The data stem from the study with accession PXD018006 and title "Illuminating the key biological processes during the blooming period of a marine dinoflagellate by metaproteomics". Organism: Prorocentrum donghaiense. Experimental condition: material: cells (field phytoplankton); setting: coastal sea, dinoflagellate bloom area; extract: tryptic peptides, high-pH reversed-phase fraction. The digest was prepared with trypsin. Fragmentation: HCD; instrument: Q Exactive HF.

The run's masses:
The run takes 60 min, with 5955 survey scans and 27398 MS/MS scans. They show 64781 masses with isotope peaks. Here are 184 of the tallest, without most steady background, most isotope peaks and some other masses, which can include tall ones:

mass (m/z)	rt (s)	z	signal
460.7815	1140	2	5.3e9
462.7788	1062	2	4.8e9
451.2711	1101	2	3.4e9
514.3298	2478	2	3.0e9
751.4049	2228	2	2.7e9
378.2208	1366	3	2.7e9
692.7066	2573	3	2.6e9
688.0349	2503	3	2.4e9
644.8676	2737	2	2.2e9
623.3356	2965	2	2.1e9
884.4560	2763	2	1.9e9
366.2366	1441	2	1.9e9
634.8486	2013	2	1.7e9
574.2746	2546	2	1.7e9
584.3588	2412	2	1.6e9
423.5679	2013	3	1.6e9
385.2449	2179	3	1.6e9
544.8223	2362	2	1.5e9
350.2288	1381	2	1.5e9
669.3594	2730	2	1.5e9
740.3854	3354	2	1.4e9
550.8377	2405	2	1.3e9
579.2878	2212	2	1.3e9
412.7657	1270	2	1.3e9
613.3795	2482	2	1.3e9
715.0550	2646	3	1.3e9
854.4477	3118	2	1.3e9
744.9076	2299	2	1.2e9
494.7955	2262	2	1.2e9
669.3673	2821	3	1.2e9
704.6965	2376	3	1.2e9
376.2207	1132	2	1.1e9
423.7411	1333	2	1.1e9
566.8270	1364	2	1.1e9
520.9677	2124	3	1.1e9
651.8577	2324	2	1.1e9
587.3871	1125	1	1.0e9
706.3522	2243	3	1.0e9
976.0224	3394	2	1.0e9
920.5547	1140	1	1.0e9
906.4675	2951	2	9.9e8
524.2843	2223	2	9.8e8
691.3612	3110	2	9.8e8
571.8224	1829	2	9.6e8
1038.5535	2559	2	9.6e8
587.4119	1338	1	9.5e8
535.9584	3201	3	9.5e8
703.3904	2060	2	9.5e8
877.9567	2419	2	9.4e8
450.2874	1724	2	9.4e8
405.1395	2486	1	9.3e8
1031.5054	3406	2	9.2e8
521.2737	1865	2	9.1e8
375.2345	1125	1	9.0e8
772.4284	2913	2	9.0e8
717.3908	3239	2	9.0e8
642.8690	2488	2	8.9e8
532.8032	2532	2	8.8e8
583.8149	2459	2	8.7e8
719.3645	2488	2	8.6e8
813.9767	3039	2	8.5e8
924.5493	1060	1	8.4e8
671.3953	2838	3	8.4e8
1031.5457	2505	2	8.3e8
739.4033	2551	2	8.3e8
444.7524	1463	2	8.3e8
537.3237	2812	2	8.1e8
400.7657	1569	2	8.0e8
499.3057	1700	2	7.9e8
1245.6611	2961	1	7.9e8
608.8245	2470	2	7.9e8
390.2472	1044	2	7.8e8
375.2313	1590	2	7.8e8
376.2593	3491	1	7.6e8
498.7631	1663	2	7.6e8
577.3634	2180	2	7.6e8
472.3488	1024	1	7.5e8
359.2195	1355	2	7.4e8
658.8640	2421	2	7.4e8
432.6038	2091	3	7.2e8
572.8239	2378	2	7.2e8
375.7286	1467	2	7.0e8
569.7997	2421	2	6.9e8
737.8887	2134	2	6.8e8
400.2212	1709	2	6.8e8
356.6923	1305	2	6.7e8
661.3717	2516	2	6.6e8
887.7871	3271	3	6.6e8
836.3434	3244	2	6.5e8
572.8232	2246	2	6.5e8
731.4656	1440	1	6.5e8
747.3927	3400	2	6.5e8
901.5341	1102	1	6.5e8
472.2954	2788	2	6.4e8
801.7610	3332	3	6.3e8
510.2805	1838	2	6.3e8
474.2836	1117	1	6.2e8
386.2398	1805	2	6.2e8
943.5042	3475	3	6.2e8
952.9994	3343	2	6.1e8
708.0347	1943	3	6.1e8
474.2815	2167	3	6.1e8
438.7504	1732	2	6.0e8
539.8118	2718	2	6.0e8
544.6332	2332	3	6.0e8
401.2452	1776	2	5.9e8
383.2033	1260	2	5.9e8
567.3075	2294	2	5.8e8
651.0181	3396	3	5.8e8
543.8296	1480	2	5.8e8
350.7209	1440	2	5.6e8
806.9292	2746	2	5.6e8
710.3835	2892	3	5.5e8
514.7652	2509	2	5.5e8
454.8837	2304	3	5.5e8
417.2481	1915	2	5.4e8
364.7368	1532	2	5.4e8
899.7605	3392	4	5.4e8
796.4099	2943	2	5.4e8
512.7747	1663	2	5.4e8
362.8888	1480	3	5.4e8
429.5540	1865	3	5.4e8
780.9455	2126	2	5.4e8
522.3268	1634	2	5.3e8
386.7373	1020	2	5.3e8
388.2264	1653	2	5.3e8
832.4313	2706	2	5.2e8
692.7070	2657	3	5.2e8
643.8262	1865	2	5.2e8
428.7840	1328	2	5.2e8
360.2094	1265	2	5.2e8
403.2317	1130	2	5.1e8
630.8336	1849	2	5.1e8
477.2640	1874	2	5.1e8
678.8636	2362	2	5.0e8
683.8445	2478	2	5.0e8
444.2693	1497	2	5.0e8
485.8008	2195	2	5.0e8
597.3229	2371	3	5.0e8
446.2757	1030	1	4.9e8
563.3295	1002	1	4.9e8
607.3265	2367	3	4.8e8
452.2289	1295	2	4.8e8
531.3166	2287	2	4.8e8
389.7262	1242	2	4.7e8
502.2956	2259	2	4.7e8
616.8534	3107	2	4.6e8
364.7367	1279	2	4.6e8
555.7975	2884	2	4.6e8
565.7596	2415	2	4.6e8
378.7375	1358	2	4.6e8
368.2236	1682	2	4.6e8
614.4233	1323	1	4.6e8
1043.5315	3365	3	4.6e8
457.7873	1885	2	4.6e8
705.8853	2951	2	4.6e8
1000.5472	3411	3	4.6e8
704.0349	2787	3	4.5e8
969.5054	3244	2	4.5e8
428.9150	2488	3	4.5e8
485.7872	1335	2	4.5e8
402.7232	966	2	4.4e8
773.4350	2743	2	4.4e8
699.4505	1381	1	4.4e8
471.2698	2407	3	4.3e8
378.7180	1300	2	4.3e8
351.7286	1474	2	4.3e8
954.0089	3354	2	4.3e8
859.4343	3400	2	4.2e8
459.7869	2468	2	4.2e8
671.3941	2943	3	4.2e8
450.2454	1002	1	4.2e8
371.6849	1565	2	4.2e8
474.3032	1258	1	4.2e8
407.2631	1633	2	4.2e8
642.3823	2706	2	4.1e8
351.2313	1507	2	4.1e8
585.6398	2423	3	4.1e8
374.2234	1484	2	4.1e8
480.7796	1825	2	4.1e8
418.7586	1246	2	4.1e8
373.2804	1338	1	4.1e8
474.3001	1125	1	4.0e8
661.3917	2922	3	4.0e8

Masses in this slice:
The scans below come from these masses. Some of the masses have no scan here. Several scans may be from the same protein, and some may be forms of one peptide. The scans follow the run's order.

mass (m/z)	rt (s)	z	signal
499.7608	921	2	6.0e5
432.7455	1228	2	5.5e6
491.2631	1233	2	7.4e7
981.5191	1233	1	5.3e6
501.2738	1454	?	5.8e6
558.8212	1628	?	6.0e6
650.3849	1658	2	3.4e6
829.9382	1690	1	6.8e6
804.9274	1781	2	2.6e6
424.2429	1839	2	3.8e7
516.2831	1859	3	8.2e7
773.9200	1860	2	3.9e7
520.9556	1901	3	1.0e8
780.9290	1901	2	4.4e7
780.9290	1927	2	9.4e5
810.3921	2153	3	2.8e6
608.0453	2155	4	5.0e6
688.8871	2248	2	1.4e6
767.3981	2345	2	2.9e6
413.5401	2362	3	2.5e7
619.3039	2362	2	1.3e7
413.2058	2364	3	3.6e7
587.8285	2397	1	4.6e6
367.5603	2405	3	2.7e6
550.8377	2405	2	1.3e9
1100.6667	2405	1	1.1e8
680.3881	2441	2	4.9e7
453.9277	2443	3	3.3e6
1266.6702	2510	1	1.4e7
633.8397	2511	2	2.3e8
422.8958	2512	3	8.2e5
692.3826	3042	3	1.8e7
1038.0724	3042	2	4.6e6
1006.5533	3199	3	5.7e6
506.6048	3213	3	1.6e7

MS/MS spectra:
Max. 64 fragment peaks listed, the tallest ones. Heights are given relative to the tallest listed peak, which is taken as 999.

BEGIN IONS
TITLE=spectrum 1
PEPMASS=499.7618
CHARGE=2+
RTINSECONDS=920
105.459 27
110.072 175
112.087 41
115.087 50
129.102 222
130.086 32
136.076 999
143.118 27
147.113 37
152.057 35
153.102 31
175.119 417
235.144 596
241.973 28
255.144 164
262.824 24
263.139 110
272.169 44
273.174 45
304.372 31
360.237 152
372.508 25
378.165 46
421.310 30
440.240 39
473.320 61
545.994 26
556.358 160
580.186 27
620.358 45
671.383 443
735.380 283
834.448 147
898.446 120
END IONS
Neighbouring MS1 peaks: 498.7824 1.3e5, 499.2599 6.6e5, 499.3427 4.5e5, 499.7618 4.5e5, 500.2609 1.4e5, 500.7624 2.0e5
Fragment assignments: 112.087 = Imm-R-NH3, 136.076 = Imm-Y, 175.119 = y1, 235.144 = a2, 263.139 = b2, 360.237 = y3, 378.165 = b3, 473.320 = y4, 556.358 = y5-CH4SO, 620.358 = y5, 671.383 = y6-CH4SO, 735.380 = y6, 834.448 = y7-CH4SO, 898.446 = y7
Possible identities:
1. VYDM[Oxidation]IGKR isolated at M+1, probability 0.99

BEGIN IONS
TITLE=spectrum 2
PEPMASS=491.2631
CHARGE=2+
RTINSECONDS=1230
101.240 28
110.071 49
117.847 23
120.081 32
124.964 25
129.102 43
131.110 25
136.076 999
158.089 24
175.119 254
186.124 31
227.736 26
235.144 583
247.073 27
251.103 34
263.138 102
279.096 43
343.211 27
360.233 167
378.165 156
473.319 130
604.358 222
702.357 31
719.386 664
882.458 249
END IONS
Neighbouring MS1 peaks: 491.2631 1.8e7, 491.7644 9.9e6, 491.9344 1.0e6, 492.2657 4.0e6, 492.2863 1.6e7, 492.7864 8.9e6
Fragment assignments: 136.076 = Imm-Y, 158.089 = y1-NH3, 175.119 = y1, 186.124 = internal GK, 235.144 = a2, 247.073 = internal DM, 251.103 = internal YD-CO, 263.138 = b2, 279.096 = internal YD, 343.211 = y3-NH3, 360.233 = y3, 378.165 = b3, 473.319 = y4, 604.358 = y5, 702.357 = y6-NH3, 719.386 = y6
Possible identities:
1. VYDMIGKR, probability 0.99

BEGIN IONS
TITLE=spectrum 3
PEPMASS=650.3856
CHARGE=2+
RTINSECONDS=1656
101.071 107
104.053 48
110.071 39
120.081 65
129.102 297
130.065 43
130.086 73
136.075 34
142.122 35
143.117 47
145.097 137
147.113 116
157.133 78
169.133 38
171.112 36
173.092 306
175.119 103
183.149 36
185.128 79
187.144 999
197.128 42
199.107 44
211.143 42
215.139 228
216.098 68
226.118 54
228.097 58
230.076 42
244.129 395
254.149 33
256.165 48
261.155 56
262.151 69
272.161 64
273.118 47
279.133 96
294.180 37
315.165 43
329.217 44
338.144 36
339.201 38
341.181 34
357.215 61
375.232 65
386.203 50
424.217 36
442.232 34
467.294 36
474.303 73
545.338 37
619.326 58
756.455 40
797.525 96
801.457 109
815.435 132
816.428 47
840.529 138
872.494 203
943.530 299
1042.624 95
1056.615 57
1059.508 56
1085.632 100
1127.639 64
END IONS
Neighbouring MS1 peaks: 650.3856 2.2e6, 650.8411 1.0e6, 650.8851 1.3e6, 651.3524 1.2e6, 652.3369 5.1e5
Fragment assignments: 129.102 = y1-H2O, 130.086 = y1-NH3, 147.113 = y1, 187.144 = a2, 197.128 = b2-H2O, 215.139 = b2, 244.129 = y2-NH3, 254.149 = b3-H2O, 261.155 = y2, 272.161 = b3, 341.181 = b4-H2O, 357.215 = y3-NH3, 442.232 = b5-H2O, 467.294 = internal PVVK[Carbamyl], 545.338 = y4, 840.529 = y7, 1085.632 = y10
Possible identities:
1. TIGSTPVVK[Carbamyl]INK, probability 0.90

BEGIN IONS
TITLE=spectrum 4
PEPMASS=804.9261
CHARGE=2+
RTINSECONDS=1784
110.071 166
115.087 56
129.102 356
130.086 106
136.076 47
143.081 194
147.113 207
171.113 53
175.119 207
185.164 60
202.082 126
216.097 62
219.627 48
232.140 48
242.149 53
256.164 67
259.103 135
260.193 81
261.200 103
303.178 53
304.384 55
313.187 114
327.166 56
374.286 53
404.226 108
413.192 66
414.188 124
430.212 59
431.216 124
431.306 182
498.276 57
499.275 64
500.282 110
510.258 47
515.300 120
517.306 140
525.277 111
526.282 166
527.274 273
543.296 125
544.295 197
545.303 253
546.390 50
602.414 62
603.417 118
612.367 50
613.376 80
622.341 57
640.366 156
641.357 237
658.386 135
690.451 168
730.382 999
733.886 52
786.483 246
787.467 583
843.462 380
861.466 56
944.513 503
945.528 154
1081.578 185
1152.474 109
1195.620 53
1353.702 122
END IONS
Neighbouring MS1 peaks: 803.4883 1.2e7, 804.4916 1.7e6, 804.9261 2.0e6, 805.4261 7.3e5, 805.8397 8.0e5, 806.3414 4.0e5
Fragment assignments: 110.071 = Imm-H, 115.087 = a1, 143.081 = b1, 175.119 = y1, 232.140 = y2, 256.164 = b2, 303.178 = y3, 313.187 = b3, 327.166 = internal PTQ, 404.226 = y4, 510.258 = b5-H2O, 730.382 = y7, 733.886 = y14++, 843.462 = y8, 861.466 = b8-H2O, 944.513 = y9, 1081.578 = y10, 1195.620 = y11, 1353.702 = y13
Possible identities:
1. [Carbamyl]-VIGTNHTLPTQTAGR, probability 0.90

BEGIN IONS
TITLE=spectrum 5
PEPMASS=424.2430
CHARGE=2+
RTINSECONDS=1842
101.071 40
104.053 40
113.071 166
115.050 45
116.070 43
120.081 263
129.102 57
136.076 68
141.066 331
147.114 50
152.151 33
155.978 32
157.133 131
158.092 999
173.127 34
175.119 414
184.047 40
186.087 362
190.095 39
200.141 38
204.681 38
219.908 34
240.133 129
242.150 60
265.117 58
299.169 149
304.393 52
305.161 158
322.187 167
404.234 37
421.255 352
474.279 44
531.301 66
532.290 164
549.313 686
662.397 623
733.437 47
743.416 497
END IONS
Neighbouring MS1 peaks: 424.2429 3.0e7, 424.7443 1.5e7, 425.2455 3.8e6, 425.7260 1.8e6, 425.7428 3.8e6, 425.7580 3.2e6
Fragment assignments: 101.071 = Imm-Q, 120.081 = Imm-F, 158.092 = a2, 175.119 = y1, 186.087 = b2, 242.150 = internal LQ, 299.169 = b3, 305.161 = y2-NH3, 322.187 = y2, 421.255 = y3, 531.301 = y4-H2O, 532.290 = y4-NH3, 549.313 = y4, 662.397 = y5, 733.437 = y6
Possible identities:
1. NALQVFR, probability 0.99

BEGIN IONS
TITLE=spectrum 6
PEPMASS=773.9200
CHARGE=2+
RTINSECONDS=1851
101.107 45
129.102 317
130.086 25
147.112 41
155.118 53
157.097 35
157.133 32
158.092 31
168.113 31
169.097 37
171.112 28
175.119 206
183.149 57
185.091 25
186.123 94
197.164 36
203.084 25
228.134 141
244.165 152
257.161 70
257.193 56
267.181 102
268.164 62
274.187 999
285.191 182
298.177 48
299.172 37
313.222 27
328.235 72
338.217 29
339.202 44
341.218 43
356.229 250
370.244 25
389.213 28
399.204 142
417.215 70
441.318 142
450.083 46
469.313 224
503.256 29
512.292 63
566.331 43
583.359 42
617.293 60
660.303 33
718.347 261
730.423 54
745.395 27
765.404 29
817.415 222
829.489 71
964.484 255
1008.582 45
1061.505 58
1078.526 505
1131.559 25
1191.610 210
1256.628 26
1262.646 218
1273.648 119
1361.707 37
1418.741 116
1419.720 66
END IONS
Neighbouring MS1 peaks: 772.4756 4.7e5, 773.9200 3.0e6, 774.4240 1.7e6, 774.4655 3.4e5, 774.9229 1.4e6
Fragment assignments: 101.107 = a1, 129.102 = internal GV-CO, 157.097 = internal GV, 158.092 = y1-NH3, 168.113 = b2-H2O, 169.097 = b2-NH3, 171.112 = internal VA, 175.119 = y1, 186.123 = b2, 228.134 = internal IN, 257.161 = y2-NH3, 267.181 = b3-H2O, 268.164 = b3-NH3, 274.187 = y2, 285.191 = b3, 299.172 = internal AIN, 328.235 = a4, 338.217 = b4-H2O, 339.202 = b4-NH3, 341.218 = internal GVAI, 356.229 = b4, 389.213 = y3, 441.318 = a5, 469.313 = b5, 503.256 = y4, 566.331 = b6-NH3, 583.359 = b6, 617.293 = y5, 718.347 = y6, 730.423 = b7, 765.404 = parent-NH3++, 817.415 = y7, 829.489 = b8, 964.484 = y8, 1061.505 = y9-NH3, 1078.526 = y9, 1191.610 = y10, 1256.628 = b12-NH3, 1262.646 = y11, 1273.648 = b12, 1361.707 = y12, 1418.741 = y13
Possible identities:
1. KGVAINFVTNNDVR, probability 0.99

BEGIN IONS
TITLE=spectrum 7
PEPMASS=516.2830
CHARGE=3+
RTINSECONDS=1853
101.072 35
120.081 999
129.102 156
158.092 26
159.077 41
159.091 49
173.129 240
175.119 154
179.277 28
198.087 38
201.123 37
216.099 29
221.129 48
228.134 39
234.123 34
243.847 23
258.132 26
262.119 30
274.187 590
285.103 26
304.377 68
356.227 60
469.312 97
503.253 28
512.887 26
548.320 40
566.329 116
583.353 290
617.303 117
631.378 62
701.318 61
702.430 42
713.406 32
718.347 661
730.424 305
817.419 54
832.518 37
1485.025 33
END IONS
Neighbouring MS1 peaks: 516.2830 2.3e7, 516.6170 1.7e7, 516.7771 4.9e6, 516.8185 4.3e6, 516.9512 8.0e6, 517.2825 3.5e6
The same neutral mass as scan 6, in a different charge state and at about the same time. Recurring here: that scan's b6, b7, y1, y2, y4, y5, y6 and y7.
Fragment assignments: 120.081 = Imm-F, 158.092 = y1-NH3, 173.129 = internal VT-CO, 175.119 = y1, 198.087 = internal TN-H2O, 201.123 = internal VT, 216.099 = internal TN, 228.134 = internal IN, 234.123 = internal NF-CO, 262.119 = internal NF, 274.187 = y2, 356.227 = b4, 469.312 = b5, 503.253 = y4, 566.329 = b6-NH3, 583.353 = b6, 617.303 = y5, 701.318 = y6-NH3, 702.430 = a7, 713.406 = b7-NH3, 718.347 = y6, 730.424 = b7, 817.419 = y7
Possible identities:
1. KGVAINFVTNNDVR, probability 0.99

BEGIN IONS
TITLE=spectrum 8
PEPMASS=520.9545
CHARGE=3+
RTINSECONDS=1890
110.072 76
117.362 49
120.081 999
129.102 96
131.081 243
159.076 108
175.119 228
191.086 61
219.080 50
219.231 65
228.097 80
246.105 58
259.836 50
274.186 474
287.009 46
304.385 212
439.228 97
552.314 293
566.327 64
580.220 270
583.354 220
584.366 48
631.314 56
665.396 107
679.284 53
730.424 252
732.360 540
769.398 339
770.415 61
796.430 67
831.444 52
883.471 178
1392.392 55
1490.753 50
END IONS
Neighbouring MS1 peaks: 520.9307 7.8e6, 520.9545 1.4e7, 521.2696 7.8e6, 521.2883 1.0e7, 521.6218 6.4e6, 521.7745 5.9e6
Fragment assignments: 120.081 = Imm-F, 175.119 = y1, 274.186 = y2, 566.327 = b6-NH3, 583.354 = b6, 631.314 = y5, 730.424 = b7, 732.360 = y6
Possible identities:
1. KGVAINFVTNQDVR, probability 0.90

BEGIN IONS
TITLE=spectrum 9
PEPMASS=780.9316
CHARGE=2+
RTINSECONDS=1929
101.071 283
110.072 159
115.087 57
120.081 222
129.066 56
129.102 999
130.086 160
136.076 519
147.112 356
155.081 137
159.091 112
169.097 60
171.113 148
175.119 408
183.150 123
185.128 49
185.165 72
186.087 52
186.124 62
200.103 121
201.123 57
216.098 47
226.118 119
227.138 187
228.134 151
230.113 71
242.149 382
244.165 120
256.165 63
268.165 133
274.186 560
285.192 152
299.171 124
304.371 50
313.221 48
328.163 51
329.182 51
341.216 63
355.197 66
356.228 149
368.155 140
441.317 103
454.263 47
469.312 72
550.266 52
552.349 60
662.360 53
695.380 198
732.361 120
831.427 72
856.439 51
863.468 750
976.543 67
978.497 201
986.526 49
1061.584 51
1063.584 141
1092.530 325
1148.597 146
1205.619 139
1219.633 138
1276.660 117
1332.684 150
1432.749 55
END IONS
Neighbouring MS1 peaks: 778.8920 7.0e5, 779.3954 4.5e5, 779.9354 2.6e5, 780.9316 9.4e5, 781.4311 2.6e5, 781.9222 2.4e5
The same neutral mass as scan 8, in a different charge state. The peaks in common include that scan's y1, y2 and y6.
Fragment assignments: 101.071 = Imm-Q, 120.081 = Imm-F, 169.097 = b2-NH3, 175.119 = y1, 186.124 = b2, 228.134 = internal GVA, 268.165 = b3-NH3, 274.186 = y2, 285.192 = b3, 299.171 = internal AIN, 341.216 = internal GVAI, 356.228 = b4, 441.317 = a5, 469.312 = b5, 732.361 = y6, 831.427 = y7, 978.497 = y8, 1092.530 = y9, 1205.619 = y10, 1276.660 = y11, 1432.749 = y13
Possible identities:
1. KGVAINFVTNQDVR, probability 0.99

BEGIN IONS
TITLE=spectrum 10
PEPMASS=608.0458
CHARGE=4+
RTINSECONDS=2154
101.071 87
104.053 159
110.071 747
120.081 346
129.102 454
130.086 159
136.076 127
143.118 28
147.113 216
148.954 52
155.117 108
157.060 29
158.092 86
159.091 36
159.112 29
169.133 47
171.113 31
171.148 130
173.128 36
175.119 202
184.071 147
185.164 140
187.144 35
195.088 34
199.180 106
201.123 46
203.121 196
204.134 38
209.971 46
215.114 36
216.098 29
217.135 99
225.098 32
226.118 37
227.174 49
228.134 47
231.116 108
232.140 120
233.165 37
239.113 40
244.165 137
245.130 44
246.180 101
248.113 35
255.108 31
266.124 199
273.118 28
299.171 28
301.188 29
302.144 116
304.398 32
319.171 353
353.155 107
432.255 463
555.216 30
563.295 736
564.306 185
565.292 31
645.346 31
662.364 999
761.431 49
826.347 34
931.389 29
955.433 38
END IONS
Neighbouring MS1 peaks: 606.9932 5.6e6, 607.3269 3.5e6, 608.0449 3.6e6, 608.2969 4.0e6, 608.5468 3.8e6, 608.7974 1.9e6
Fragment assignments: 101.071 = a2, 104.053 = Imm-M, 110.071 = Imm-H, 120.081 = Imm-F, 143.118 = internal GL-CO, 158.092 = y1-NH3, 171.113 = internal GL, 173.128 = internal LS-CO, 175.119 = y1, 195.088 = internal GH, 201.123 = internal LS, 203.121 = internal VM-CO, 215.114 = y2-NH3, 216.098 = internal TGG, 217.135 = internal ML-CO, 225.098 = internal HS, 228.134 = internal GGL, 231.116 = internal VM, 232.140 = y2, 239.113 = internal HT, 245.130 = internal ML, 248.113 = b3-H2O, 255.108 = internal ANS-H2O, 266.124 = b3, 273.118 = internal ANS, 299.171 = internal LAN, 302.144 = y3-NH3, 319.171 = y3, 353.155 = b4, 432.255 = y4, 555.216 = b6, 563.295 = y5, 662.364 = y6, 761.431 = y7, 931.389 = b9
Possible identities:
1. AGHSSDFTQHTGGLANSVVMLSGR, probability 0.90

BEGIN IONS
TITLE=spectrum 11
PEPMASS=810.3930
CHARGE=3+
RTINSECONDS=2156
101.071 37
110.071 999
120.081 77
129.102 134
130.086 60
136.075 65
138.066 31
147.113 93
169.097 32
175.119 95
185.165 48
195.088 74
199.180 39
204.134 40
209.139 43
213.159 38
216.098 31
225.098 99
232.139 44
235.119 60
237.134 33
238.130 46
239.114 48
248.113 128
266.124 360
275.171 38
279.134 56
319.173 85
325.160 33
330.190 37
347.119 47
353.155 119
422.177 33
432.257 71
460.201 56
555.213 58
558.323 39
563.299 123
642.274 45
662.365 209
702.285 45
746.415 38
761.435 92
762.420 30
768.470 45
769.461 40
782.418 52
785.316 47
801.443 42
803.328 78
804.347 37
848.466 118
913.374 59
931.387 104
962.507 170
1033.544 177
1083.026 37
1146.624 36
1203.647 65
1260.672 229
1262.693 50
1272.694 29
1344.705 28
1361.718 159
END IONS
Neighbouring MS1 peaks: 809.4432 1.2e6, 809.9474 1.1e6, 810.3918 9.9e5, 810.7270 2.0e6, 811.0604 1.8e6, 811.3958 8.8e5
Same neutral mass as scan 10, at another charge and at about the same time. The peaks in common include scan 10's b9, y1, y2, y3, y4, y5, y6 and y7.
Fragment assignments: 101.071 = a2, 110.071 = Imm-H, 120.081 = Imm-F, 175.119 = y1, 195.088 = internal GH, 216.098 = internal TGG, 225.098 = internal HS, 232.139 = y2, 238.130 = a3, 239.114 = internal HT, 248.113 = b3-H2O, 266.124 = b3, 319.173 = y3, 325.160 = a4, 353.155 = b4, 422.177 = b5-H2O, 432.257 = y4, 555.213 = b6, 563.299 = y5, 642.274 = b13++, 662.365 = y6, 702.285 = b7, 761.435 = y7, 785.316 = b8-H2O, 803.328 = b8, 848.466 = y8, 913.374 = b9-H2O, 931.387 = b9, 962.507 = y9, 1033.544 = y10, 1146.624 = y11, 1203.647 = y12, 1260.672 = y13, 1344.705 = y14-NH3, 1361.718 = y14
Possible identities:
1. AGHSSDFTQHTGGLANSVVMLSGR, probability 0.99

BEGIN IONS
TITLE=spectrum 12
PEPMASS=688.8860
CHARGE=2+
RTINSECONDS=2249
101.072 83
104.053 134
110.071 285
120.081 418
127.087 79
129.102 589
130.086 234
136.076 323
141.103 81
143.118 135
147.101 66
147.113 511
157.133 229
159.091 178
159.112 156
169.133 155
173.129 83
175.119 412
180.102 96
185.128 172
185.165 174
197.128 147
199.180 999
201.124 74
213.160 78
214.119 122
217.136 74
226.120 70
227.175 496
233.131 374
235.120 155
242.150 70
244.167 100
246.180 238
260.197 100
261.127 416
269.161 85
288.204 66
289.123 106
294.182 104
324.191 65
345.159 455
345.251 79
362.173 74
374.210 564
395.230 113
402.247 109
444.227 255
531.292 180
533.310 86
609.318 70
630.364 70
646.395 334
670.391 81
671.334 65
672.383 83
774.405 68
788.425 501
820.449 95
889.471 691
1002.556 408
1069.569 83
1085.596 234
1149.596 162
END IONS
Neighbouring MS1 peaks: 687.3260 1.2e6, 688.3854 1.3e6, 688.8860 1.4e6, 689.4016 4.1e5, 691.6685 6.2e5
Fragment assignments: 104.053 = Imm-M, 175.119 = y1, 199.180 = a2, 227.175 = b2, 288.204 = y2, 362.173 = internal M[Oxidation]LT, 374.210 = b3, 402.247 = y3, 531.292 = y4, 630.364 = y5, 788.425 = y7, 889.471 = y8, 1002.556 = y9, 1085.596 = y10-CH4SO, 1149.596 = y10
Possible identities:
1. LIM[Oxidation]LTTGVENIR isolated at M+1, probability 0.99

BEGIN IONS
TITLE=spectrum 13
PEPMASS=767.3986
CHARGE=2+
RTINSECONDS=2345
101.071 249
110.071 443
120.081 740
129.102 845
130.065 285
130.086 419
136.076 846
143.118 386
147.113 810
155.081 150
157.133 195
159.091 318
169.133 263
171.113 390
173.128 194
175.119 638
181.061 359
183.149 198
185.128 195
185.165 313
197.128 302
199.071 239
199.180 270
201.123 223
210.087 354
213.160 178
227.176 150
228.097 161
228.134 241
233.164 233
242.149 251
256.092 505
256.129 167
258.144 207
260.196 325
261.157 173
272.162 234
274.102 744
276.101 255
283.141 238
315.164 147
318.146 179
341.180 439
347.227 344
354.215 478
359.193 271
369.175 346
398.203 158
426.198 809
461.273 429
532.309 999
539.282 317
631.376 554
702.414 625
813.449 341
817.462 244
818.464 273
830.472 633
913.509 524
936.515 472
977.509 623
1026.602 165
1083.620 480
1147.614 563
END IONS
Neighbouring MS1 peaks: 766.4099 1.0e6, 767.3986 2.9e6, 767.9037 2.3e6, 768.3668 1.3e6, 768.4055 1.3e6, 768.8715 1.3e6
Fragment assignments: 101.071 = Imm-Q, 129.102 = y1-H2O, 130.086 = y1-NH3, 147.113 = y1, 199.071 = b2-H2O, 228.134 = internal GLG, 242.149 = internal AVA, 256.092 = b3-H2O, 258.144 = internal SGL, 260.196 = y2, 274.102 = b3, 315.164 = internal NSL, 318.146 = internal GLM[Oxidation], 347.227 = y3, 369.175 = b4-H2O, 426.198 = b5-H2O, 461.273 = y4, 532.309 = y5, 539.282 = b6-H2O, 631.376 = y6, 702.414 = y7, 813.449 = y8-NH3, 830.472 = y8, 913.509 = y9-CH4SO, 977.509 = y9, 1083.620 = y11-CH4SO, 1147.614 = y11
Possible identities:
1. ESGLGLM[Oxidation]QAVANSLK, probability 0.99

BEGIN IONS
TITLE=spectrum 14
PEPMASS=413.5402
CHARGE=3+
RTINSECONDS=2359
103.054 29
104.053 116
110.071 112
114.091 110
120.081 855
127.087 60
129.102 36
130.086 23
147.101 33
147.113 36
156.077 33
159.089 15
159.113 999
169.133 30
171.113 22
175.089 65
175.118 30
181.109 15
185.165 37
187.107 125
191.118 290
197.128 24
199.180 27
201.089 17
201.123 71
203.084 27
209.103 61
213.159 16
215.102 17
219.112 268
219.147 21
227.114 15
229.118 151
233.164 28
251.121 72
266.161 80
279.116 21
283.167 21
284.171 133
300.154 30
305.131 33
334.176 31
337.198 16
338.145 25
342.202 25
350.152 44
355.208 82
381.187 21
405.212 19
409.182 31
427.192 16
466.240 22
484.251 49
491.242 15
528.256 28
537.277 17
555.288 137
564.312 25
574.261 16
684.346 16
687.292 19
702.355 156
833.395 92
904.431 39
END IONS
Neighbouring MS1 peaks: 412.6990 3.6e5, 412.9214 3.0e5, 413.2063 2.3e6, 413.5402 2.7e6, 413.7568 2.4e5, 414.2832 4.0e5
Fragment assignments: 104.053 = Imm-M, 110.071 = Imm-H, 120.081 = Imm-F, 129.102 = y1-H2O, 130.086 = y1-NH3, 147.113 = y1, 159.113 = a2, 175.089 = internal AM-CO, 181.109 = internal AH-CO, 187.107 = b2, 191.118 = internal FA-CO, 203.084 = internal AM, 209.103 = internal AH, 219.112 = internal FA, 251.121 = internal MF-CO, 266.161 = y2-H2O, 279.116 = internal MF, 284.171 = y2, 334.176 = b3, 337.198 = y3-H2O, 338.145 = internal EAH, 350.152 = internal FAM, 355.208 = y3, 405.212 = b4, 409.182 = internal AEAH, 466.240 = y4-H2O, 484.251 = y4, 537.277 = y5-H2O, 555.288 = y5, 684.346 = y6-H2O, 702.355 = y6, 833.395 = y7, 904.431 = y8
Possible identities:
1. SVFAMFAEAHK isolated at M+1, probability 0.99

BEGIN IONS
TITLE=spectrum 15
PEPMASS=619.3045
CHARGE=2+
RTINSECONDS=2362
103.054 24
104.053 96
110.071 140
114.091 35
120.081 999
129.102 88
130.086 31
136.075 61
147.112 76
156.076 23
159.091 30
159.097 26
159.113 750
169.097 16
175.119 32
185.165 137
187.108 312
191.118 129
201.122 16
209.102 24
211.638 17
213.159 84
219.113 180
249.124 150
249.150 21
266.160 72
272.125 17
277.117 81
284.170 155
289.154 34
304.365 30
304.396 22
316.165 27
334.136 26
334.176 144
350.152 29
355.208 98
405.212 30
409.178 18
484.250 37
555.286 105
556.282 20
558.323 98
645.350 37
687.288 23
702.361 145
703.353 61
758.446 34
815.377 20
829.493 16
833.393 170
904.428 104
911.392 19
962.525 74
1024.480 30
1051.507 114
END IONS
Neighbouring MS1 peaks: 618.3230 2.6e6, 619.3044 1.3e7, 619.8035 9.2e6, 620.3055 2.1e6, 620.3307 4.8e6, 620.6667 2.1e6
Fragment assignments: 104.053 = Imm-M, 110.071 = Imm-H, 120.081 = Imm-F, 129.102 = y1-H2O, 130.086 = y1-NH3, 147.112 = y1, 159.113 = a2, 169.097 = b2-H2O, 187.108 = b2, 191.118 = internal FA-CO, 209.102 = internal AH, 219.113 = internal FA, 266.160 = y2-H2O, 272.125 = internal AEA, 284.170 = y2, 316.165 = b3-H2O, 334.176 = b3, 350.152 = internal FAM, 355.208 = y3, 405.212 = b4, 484.250 = y4, 555.286 = y5, 702.361 = y6, 815.377 = y7-H2O, 833.393 = y7, 904.428 = y8, 1051.507 = y9
Possible identities:
1. SVFAMFAEAHK, probability 0.99

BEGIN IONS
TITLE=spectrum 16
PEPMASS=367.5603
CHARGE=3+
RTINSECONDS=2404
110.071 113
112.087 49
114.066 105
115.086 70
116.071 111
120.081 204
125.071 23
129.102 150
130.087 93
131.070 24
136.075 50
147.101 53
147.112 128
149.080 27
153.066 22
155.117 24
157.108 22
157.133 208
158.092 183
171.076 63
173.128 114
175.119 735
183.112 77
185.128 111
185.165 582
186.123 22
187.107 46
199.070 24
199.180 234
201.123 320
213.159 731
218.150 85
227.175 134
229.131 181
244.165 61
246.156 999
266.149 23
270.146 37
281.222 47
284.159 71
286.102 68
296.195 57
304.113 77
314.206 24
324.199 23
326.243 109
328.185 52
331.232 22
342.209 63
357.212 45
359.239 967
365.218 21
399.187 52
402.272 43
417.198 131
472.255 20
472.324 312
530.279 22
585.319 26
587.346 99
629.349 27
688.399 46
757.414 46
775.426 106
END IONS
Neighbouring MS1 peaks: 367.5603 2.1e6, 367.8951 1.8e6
Fragment assignments: 112.087 = Imm-R-NH3, 157.108 = y1-H2O, 157.133 = internal LA-CO, 158.092 = y1-NH3, 173.128 = internal IS-CO, 175.119 = y1, 183.112 = internal IS-H2O, 185.128 = internal LA, 185.165 = a2, 199.180 = internal LI-CO, 201.123 = internal IS, 213.159 = b2, 227.175 = internal LI, 229.131 = y2-NH3, 246.156 = y2, 286.102 = internal STD-H2O, 296.195 = internal LIS-H2O, 304.113 = internal STD, 314.206 = internal LIS, 326.243 = b3, 342.209 = y3-NH3, 359.239 = y3, 417.198 = internal ISTD, 472.324 = y4, 587.346 = y5, 629.349 = b6, 688.399 = y6, 757.414 = y7-H2O, 775.426 = y7
Possible identities:
1. VLISTDLLAR, probability 0.99

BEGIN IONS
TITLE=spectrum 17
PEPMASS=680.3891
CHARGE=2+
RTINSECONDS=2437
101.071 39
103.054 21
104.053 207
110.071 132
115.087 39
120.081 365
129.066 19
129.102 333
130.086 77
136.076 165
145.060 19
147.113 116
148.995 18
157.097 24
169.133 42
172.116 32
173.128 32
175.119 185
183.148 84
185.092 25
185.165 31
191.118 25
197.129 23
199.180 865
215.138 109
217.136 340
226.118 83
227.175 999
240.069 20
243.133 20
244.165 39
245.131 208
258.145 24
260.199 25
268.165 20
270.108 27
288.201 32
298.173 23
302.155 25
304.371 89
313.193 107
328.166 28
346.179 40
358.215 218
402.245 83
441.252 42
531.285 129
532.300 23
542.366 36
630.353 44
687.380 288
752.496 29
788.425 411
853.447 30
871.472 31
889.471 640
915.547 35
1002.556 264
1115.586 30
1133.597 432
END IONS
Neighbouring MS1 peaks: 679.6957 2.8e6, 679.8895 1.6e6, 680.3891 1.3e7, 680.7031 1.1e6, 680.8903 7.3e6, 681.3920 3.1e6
Fragment assignments: 104.053 = Imm-M, 129.102 = internal GV-CO, 157.097 = internal GV, 175.119 = y1, 197.129 = internal LT-H2O, 199.180 = a2, 215.138 = internal LT, 217.136 = internal IM-CO, 227.175 = b2, 245.131 = internal IM, 258.145 = internal TGV, 288.201 = y2, 328.166 = internal MLT-H2O, 346.179 = internal MLT, 358.215 = b3, 402.245 = y3, 531.285 = y4, 630.353 = y5, 687.380 = y6, 788.425 = y7, 889.471 = y8, 1002.556 = y9, 1115.586 = y10-H2O, 1133.597 = y10
Possible identities:
1. LIMLTTGVENIR, probability 0.99

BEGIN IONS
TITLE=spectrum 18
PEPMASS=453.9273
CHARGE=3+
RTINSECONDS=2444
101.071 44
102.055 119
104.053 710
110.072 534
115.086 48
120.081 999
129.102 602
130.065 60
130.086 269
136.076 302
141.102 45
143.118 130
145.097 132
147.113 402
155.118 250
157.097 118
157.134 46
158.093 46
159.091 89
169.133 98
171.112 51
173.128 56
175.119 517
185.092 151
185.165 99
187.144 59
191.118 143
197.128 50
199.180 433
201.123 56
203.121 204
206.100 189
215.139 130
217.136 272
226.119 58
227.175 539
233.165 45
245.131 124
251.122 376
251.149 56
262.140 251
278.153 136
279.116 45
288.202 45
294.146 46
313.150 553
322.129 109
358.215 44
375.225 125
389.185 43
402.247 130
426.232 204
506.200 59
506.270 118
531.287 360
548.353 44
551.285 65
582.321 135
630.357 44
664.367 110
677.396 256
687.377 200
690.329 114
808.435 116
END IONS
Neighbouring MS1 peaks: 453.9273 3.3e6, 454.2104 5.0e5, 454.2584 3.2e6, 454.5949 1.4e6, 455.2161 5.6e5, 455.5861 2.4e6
Same neutral mass as scan 17, at another charge and at about the same time. Recurring here: that scan's b2, b3, y1, y2, y3, y4, y5 and y6.
Fragment assignments: 102.055 = Imm-E, 104.053 = Imm-M, 158.093 = y1-NH3, 175.119 = y1, 199.180 = a2, 227.175 = b2, 288.202 = y2, 358.215 = b3, 402.247 = y3, 531.287 = y4, 630.357 = y5, 687.377 = y6
Possible identities:
1. LIMLTTGVENIR, probability 0.99

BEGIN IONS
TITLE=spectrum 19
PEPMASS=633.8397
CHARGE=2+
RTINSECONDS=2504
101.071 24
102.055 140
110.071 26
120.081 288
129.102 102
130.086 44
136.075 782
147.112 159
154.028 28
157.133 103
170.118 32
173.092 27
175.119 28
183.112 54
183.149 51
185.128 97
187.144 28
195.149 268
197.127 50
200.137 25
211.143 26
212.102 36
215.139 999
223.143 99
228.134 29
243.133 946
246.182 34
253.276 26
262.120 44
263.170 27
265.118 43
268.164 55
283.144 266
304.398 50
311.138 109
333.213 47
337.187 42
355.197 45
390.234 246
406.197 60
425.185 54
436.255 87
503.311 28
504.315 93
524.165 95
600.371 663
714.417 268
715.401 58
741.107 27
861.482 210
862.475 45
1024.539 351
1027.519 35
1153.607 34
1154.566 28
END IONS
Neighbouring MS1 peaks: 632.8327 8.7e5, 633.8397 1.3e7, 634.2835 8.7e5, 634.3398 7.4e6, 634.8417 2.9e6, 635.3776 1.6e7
Fragment assignments: 102.055 = Imm-E, 120.081 = Imm-F, 129.102 = y1-H2O, 130.086 = y1-NH3, 136.075 = Imm-Y, 147.112 = y1, 183.149 = internal PL-CO, 211.143 = internal PL, 212.102 = internal NP, 215.139 = a2, 243.133 = b2, 246.182 = y2, 262.120 = internal FN, 268.164 = internal PLG, 283.144 = internal YF-CO, 311.138 = internal YF, 333.213 = y3, 355.197 = internal PLGS, 390.234 = y4, 406.197 = b3, 425.185 = internal YFN, 600.371 = y6, 714.417 = y7, 861.482 = y8, 1024.539 = y9
Possible identities:
1. LEYFNPLGSVK, probability 0.99

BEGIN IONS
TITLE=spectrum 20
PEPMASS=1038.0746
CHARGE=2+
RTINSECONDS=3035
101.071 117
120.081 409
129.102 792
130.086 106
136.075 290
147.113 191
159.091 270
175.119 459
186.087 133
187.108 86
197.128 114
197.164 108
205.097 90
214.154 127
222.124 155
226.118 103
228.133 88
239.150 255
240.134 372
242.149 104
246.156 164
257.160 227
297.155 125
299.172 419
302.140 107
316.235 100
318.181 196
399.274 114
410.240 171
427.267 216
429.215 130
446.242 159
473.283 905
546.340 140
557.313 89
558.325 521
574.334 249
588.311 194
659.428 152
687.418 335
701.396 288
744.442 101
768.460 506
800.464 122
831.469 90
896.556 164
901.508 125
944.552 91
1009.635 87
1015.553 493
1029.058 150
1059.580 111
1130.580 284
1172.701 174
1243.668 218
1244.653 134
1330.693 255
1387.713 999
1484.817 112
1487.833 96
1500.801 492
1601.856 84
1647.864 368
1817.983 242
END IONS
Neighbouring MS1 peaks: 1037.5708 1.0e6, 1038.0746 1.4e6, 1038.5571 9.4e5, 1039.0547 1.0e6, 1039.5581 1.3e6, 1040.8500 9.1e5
Fragment assignments: 101.071 = Imm-Q, 120.081 = Imm-F, 175.119 = y1, 186.087 = internal QG, 228.133 = internal NI, 239.150 = b2-H2O, 240.134 = b2-NH3, 246.156 = y2, 257.160 = b2, 297.155 = b3-NH3, 299.172 = internal QGL, 318.181 = internal GLF, 399.274 = a4, 410.240 = b4-NH3, 427.267 = b4, 446.242 = internal QGLF, 473.283 = y4, 546.340 = a5, 557.313 = b5-NH3, 574.334 = b5, 588.311 = y5, 659.428 = a6, 687.418 = b6, 701.396 = y6, 744.442 = b7, 800.464 = y7, 831.469 = b8, 901.508 = y8, 944.552 = b9, 1015.553 = y9, 1029.058 = parent-NH3++, 1059.580 = b10, 1130.580 = y10, 1243.668 = y11, 1330.693 = y12, 1387.713 = y13, 1500.801 = y14, 1601.856 = b15, 1647.864 = y15, 1817.983 = y17
Possible identities:
1. KQGLFLGSLDNTVLDNIAR isolated at M+1, probability 0.99

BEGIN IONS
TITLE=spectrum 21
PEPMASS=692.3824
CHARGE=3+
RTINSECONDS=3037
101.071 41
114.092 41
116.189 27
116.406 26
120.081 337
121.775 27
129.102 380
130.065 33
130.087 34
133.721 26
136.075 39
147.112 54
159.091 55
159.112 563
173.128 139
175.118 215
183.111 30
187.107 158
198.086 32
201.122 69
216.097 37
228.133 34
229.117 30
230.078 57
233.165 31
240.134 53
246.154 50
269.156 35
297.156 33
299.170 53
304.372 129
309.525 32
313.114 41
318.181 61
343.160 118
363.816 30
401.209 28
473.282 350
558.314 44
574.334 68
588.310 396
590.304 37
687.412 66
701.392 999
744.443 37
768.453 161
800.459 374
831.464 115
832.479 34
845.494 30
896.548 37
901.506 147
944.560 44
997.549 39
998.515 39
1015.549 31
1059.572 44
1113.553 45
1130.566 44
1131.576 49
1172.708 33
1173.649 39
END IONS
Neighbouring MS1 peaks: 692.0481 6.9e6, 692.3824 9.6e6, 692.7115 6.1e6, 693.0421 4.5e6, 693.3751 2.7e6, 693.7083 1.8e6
Fragment assignments: 101.071 = Imm-Q, 120.081 = b2-H2O++, 173.128 = internal SL-CO, 175.118 = y1, 183.111 = internal SL-H2O, 198.086 = internal NT-H2O, 201.122 = internal SL, 216.097 = internal NT, 228.133 = internal NI, 229.117 = internal LD, 230.078 = internal DN, 240.134 = b2-NH3, 246.154 = y2, 297.156 = b3-NH3, 299.170 = internal QGL, 318.181 = internal GLF, 343.160 = internal LDN, 473.282 = y4, 574.334 = b5, 588.310 = y5, 687.412 = b6, 701.392 = y6, 744.443 = b7, 800.459 = y7, 831.464 = b8, 901.506 = y8, 944.560 = b9, 997.549 = y9-H2O, 998.515 = y9-NH3, 1015.549 = y9, 1059.572 = b10, 1113.553 = y10-NH3, 1130.566 = y10, 1131.576 = y10 M+1, 1173.649 = b11
Possible identities:
1. KQGLFLGSLDNTVLDNIAR isolated at M+1, probability 0.99

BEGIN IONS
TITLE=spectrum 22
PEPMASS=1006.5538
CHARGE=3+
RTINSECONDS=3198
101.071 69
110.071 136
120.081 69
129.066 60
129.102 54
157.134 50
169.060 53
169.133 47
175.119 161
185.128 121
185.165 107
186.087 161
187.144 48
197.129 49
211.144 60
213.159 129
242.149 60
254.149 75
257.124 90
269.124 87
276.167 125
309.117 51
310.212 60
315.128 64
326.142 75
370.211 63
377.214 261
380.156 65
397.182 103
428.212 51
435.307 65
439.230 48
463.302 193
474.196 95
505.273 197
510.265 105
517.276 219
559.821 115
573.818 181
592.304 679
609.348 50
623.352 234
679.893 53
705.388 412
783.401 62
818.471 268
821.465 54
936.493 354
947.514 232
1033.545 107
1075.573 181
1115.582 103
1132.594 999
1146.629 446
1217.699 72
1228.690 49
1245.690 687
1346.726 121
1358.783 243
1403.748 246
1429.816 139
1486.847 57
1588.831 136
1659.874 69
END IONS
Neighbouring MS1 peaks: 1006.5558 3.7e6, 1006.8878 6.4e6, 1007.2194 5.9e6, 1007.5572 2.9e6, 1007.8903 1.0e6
Fragment assignments: 101.071 = Imm-Q, 110.071 = Imm-H, 120.081 = Imm-F, 129.066 = internal AG, 129.102 = y1-H2O, 157.134 = internal IA-CO, 185.128 = internal IA, 185.165 = a2, 186.087 = internal GQ, 211.144 = internal PL, 213.159 = b2, 242.149 = internal IAG, 257.124 = internal AGQ, 310.212 = internal PLV, 315.128 = internal GQE, 370.211 = internal IAGQ, 428.212 = internal IGQE, 435.307 = a4, 463.302 = b4, 474.196 = internal PFND, 517.276 = b9++, 573.818 = b10++, 592.304 = y5, 623.352 = b11++, 679.893 = b12++, 705.388 = y6, 818.471 = y7, 821.465 = b7, 936.493 = b8, 947.514 = y8, 1033.545 = b9, 1075.573 = y9, 1132.594 = y10, 1146.629 = b10, 1217.699 = a11, 1228.690 = b11-NH3, 1245.690 = b11, 1346.726 = y12, 1358.783 = b12, 1403.748 = y13, 1429.816 = b13, 1486.847 = b14, 1588.831 = y15, 1659.874 = y16
Possible identities:
1. VLIHPFNDPLVIAGQGTIGQEILS[Formyl]QTTK, probability 0.65
2. VLIHPFNDPLVIAGQGTIGQEILSQT[Formyl]TK, probability 0.10
3. VLIHPFNDPLVIAGQGTIGQEILSQTT[Formyl]K, probability 0.10
The site of the modification is ambiguous.

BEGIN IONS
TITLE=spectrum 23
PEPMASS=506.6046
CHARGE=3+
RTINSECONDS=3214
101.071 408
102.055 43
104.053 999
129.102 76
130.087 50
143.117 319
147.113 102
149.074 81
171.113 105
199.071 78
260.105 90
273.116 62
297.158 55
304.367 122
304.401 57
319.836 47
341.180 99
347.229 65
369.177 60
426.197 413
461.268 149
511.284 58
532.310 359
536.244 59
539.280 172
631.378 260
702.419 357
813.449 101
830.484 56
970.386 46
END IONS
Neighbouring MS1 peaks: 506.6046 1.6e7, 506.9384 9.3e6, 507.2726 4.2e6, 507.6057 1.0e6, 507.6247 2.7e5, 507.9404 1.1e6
Against scan 13, the neutral mass is about 15.99 Da lighter. The peaks in common include that scan's y1, y3, y4, y5, y6, y7 and y8.
Fragment assignments: 101.071 = Imm-Q, 102.055 = a1, 104.053 = Imm-M, 129.102 = y1-H2O, 130.087 = y1-NH3, 143.117 = internal GL-CO, 147.113 = y1, 171.113 = internal GL, 199.071 = b2-H2O, 260.105 = internal MQ, 347.229 = y3, 369.177 = b4-H2O, 426.197 = b5-H2O, 461.268 = y4, 532.310 = y5, 539.280 = b6-H2O, 631.378 = y6, 702.419 = y7, 813.449 = y8-NH3, 830.484 = y8
Possible identities:
1. ESGLGLMQAVANSLK, probability 0.99

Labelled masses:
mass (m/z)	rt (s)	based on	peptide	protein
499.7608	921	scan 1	VYDM[Oxidation]IGKR isolated at M+1	a variant or close relative of RNA helicase (A0ABN9QBJ5)
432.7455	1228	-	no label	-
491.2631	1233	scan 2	VYDMIGKR	a variant or close relative of RNA helicase (A0ABN9QBJ5)
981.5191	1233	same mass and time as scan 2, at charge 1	VYDMIGKR	a variant or close relative of RNA helicase (A0ABN9QBJ5)
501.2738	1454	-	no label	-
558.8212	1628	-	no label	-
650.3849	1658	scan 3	TIGSTPVVK[Carbamyl]INK	Tryptophan synthase beta chain-like PALP domain-containing protein (A0ABN9RKH6)
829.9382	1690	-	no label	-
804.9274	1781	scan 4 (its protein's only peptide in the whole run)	[Carbamyl]-VIGTNHTLPTQTAGR	Histidinol dehydrogenase (A0ABN9V5J4) (rests on one peptide)
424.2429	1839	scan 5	NALQVFR	a variant or close relative of HMG box domain-containing protein (A0ABN9X089)
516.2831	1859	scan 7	KGVAINFVTNNDVR	RNA helicase (A0ABN9QBJ5)
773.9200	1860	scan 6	KGVAINFVTNNDVR	RNA helicase (A0ABN9QBJ5)
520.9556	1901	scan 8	KGVAINFVTNQDVR	a variant or close relative of RNA helicase (A0ABN9QBJ5)
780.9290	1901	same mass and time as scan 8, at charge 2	KGVAINFVTNQDVR	a variant or close relative of RNA helicase (A0ABN9QBJ5)
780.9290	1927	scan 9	KGVAINFVTNQDVR	a variant or close relative of RNA helicase (A0ABN9QBJ5)
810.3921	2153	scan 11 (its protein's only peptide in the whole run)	AGHSSDFTQHTGGLANSVVMLSGR	EIF3F/CSN6-like C-terminal domain-containing protein (A0ABN9PIA1) (rests on one peptide)
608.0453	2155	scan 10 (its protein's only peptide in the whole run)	AGHSSDFTQHTGGLANSVVMLSGR	EIF3F/CSN6-like C-terminal domain-containing protein (A0ABN9PIA1) (rests on one peptide)
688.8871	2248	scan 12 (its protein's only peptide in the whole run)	LIM[Oxidation]LTTGVENIR isolated at M+1	Aminoacyl-tRNA synthetase class II (D/K/N) domain-containing protein (A0ABN9R0S3) (rests on one peptide)
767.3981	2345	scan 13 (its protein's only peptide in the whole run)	ESGLGLM[Oxidation]QAVANSLK	Thioredoxin domain-containing protein (A0ABN9UCN9) (rests on one peptide)
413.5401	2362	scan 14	SVFAMFAEAHK isolated at M+1	HMG box domain-containing protein (A0ABN9X089)
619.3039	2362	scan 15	SVFAMFAEAHK	HMG box domain-containing protein (A0ABN9X089)
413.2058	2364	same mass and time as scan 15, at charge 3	SVFAMFAEAHK	HMG box domain-containing protein (A0ABN9X089)
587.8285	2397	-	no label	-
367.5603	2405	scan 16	VLISTDLLAR	RNA helicase (A0ABN9QBJ5)
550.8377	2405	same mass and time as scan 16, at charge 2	VLISTDLLAR	RNA helicase (A0ABN9QBJ5)
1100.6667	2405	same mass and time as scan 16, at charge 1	VLISTDLLAR	RNA helicase (A0ABN9QBJ5)
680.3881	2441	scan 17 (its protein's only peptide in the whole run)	LIMLTTGVENIR	Aminoacyl-tRNA synthetase class II (D/K/N) domain-containing protein (A0ABN9R0S3) (rests on one peptide)
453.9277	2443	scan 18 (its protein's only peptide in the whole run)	LIMLTTGVENIR	Aminoacyl-tRNA synthetase class II (D/K/N) domain-containing protein (A0ABN9R0S3) (rests on one peptide)
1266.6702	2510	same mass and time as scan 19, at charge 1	LEYFNPLGSVK	Tryptophan synthase beta chain-like PALP domain-containing protein (A0ABN9RKH6)
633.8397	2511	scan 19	LEYFNPLGSVK	Tryptophan synthase beta chain-like PALP domain-containing protein (A0ABN9RKH6)
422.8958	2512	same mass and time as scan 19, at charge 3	LEYFNPLGSVK	Tryptophan synthase beta chain-like PALP domain-containing protein (A0ABN9RKH6)
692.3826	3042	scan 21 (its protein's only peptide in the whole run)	KQGLFLGSLDNTVLDNIAR isolated at M+1	Glutamate-1-semialdehyde 2,1-aminomutase (A0ABN9VEP5) (rests on one peptide)
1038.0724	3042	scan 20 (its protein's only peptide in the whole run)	KQGLFLGSLDNTVLDNIAR isolated at M+1	Glutamate-1-semialdehyde 2,1-aminomutase (A0ABN9VEP5) (rests on one peptide)
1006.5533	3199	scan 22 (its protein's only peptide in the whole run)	VLIHPFNDPLVIAGQGTIGQEILS[Formyl]QTTK (site uncertain)	Threonine dehydratase (A0ABN9QBW3) (rests on one peptide)
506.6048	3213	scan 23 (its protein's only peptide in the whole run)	ESGLGLMQAVANSLK	Thioredoxin domain-containing protein (A0ABN9UCN9) (rests on one peptide)

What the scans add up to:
- Scans 1, 2, 6, 7, 8, 9 and 16: 4 peptides of RNA helicase (PCOR1329_LOCUS9816, A0ABN9QBJ5, Prorocentrum cordatum) or of its close relatives.
- Scans 3 and 19: 2 peptides of Tryptophan synthase beta chain-like PALP domain-containing protein (PCOR1329_LOCUS21593, A0ABN9RKH6, Prorocentrum cordatum). These scans cover residues 1-12 and 24-34 of its 112 residues.
- Scans 5, 14 and 15: 2 peptides of HMG box domain-containing protein (PCOR1329_LOCUS71189, A0ABN9X089, Prorocentrum cordatum) or of its close relatives.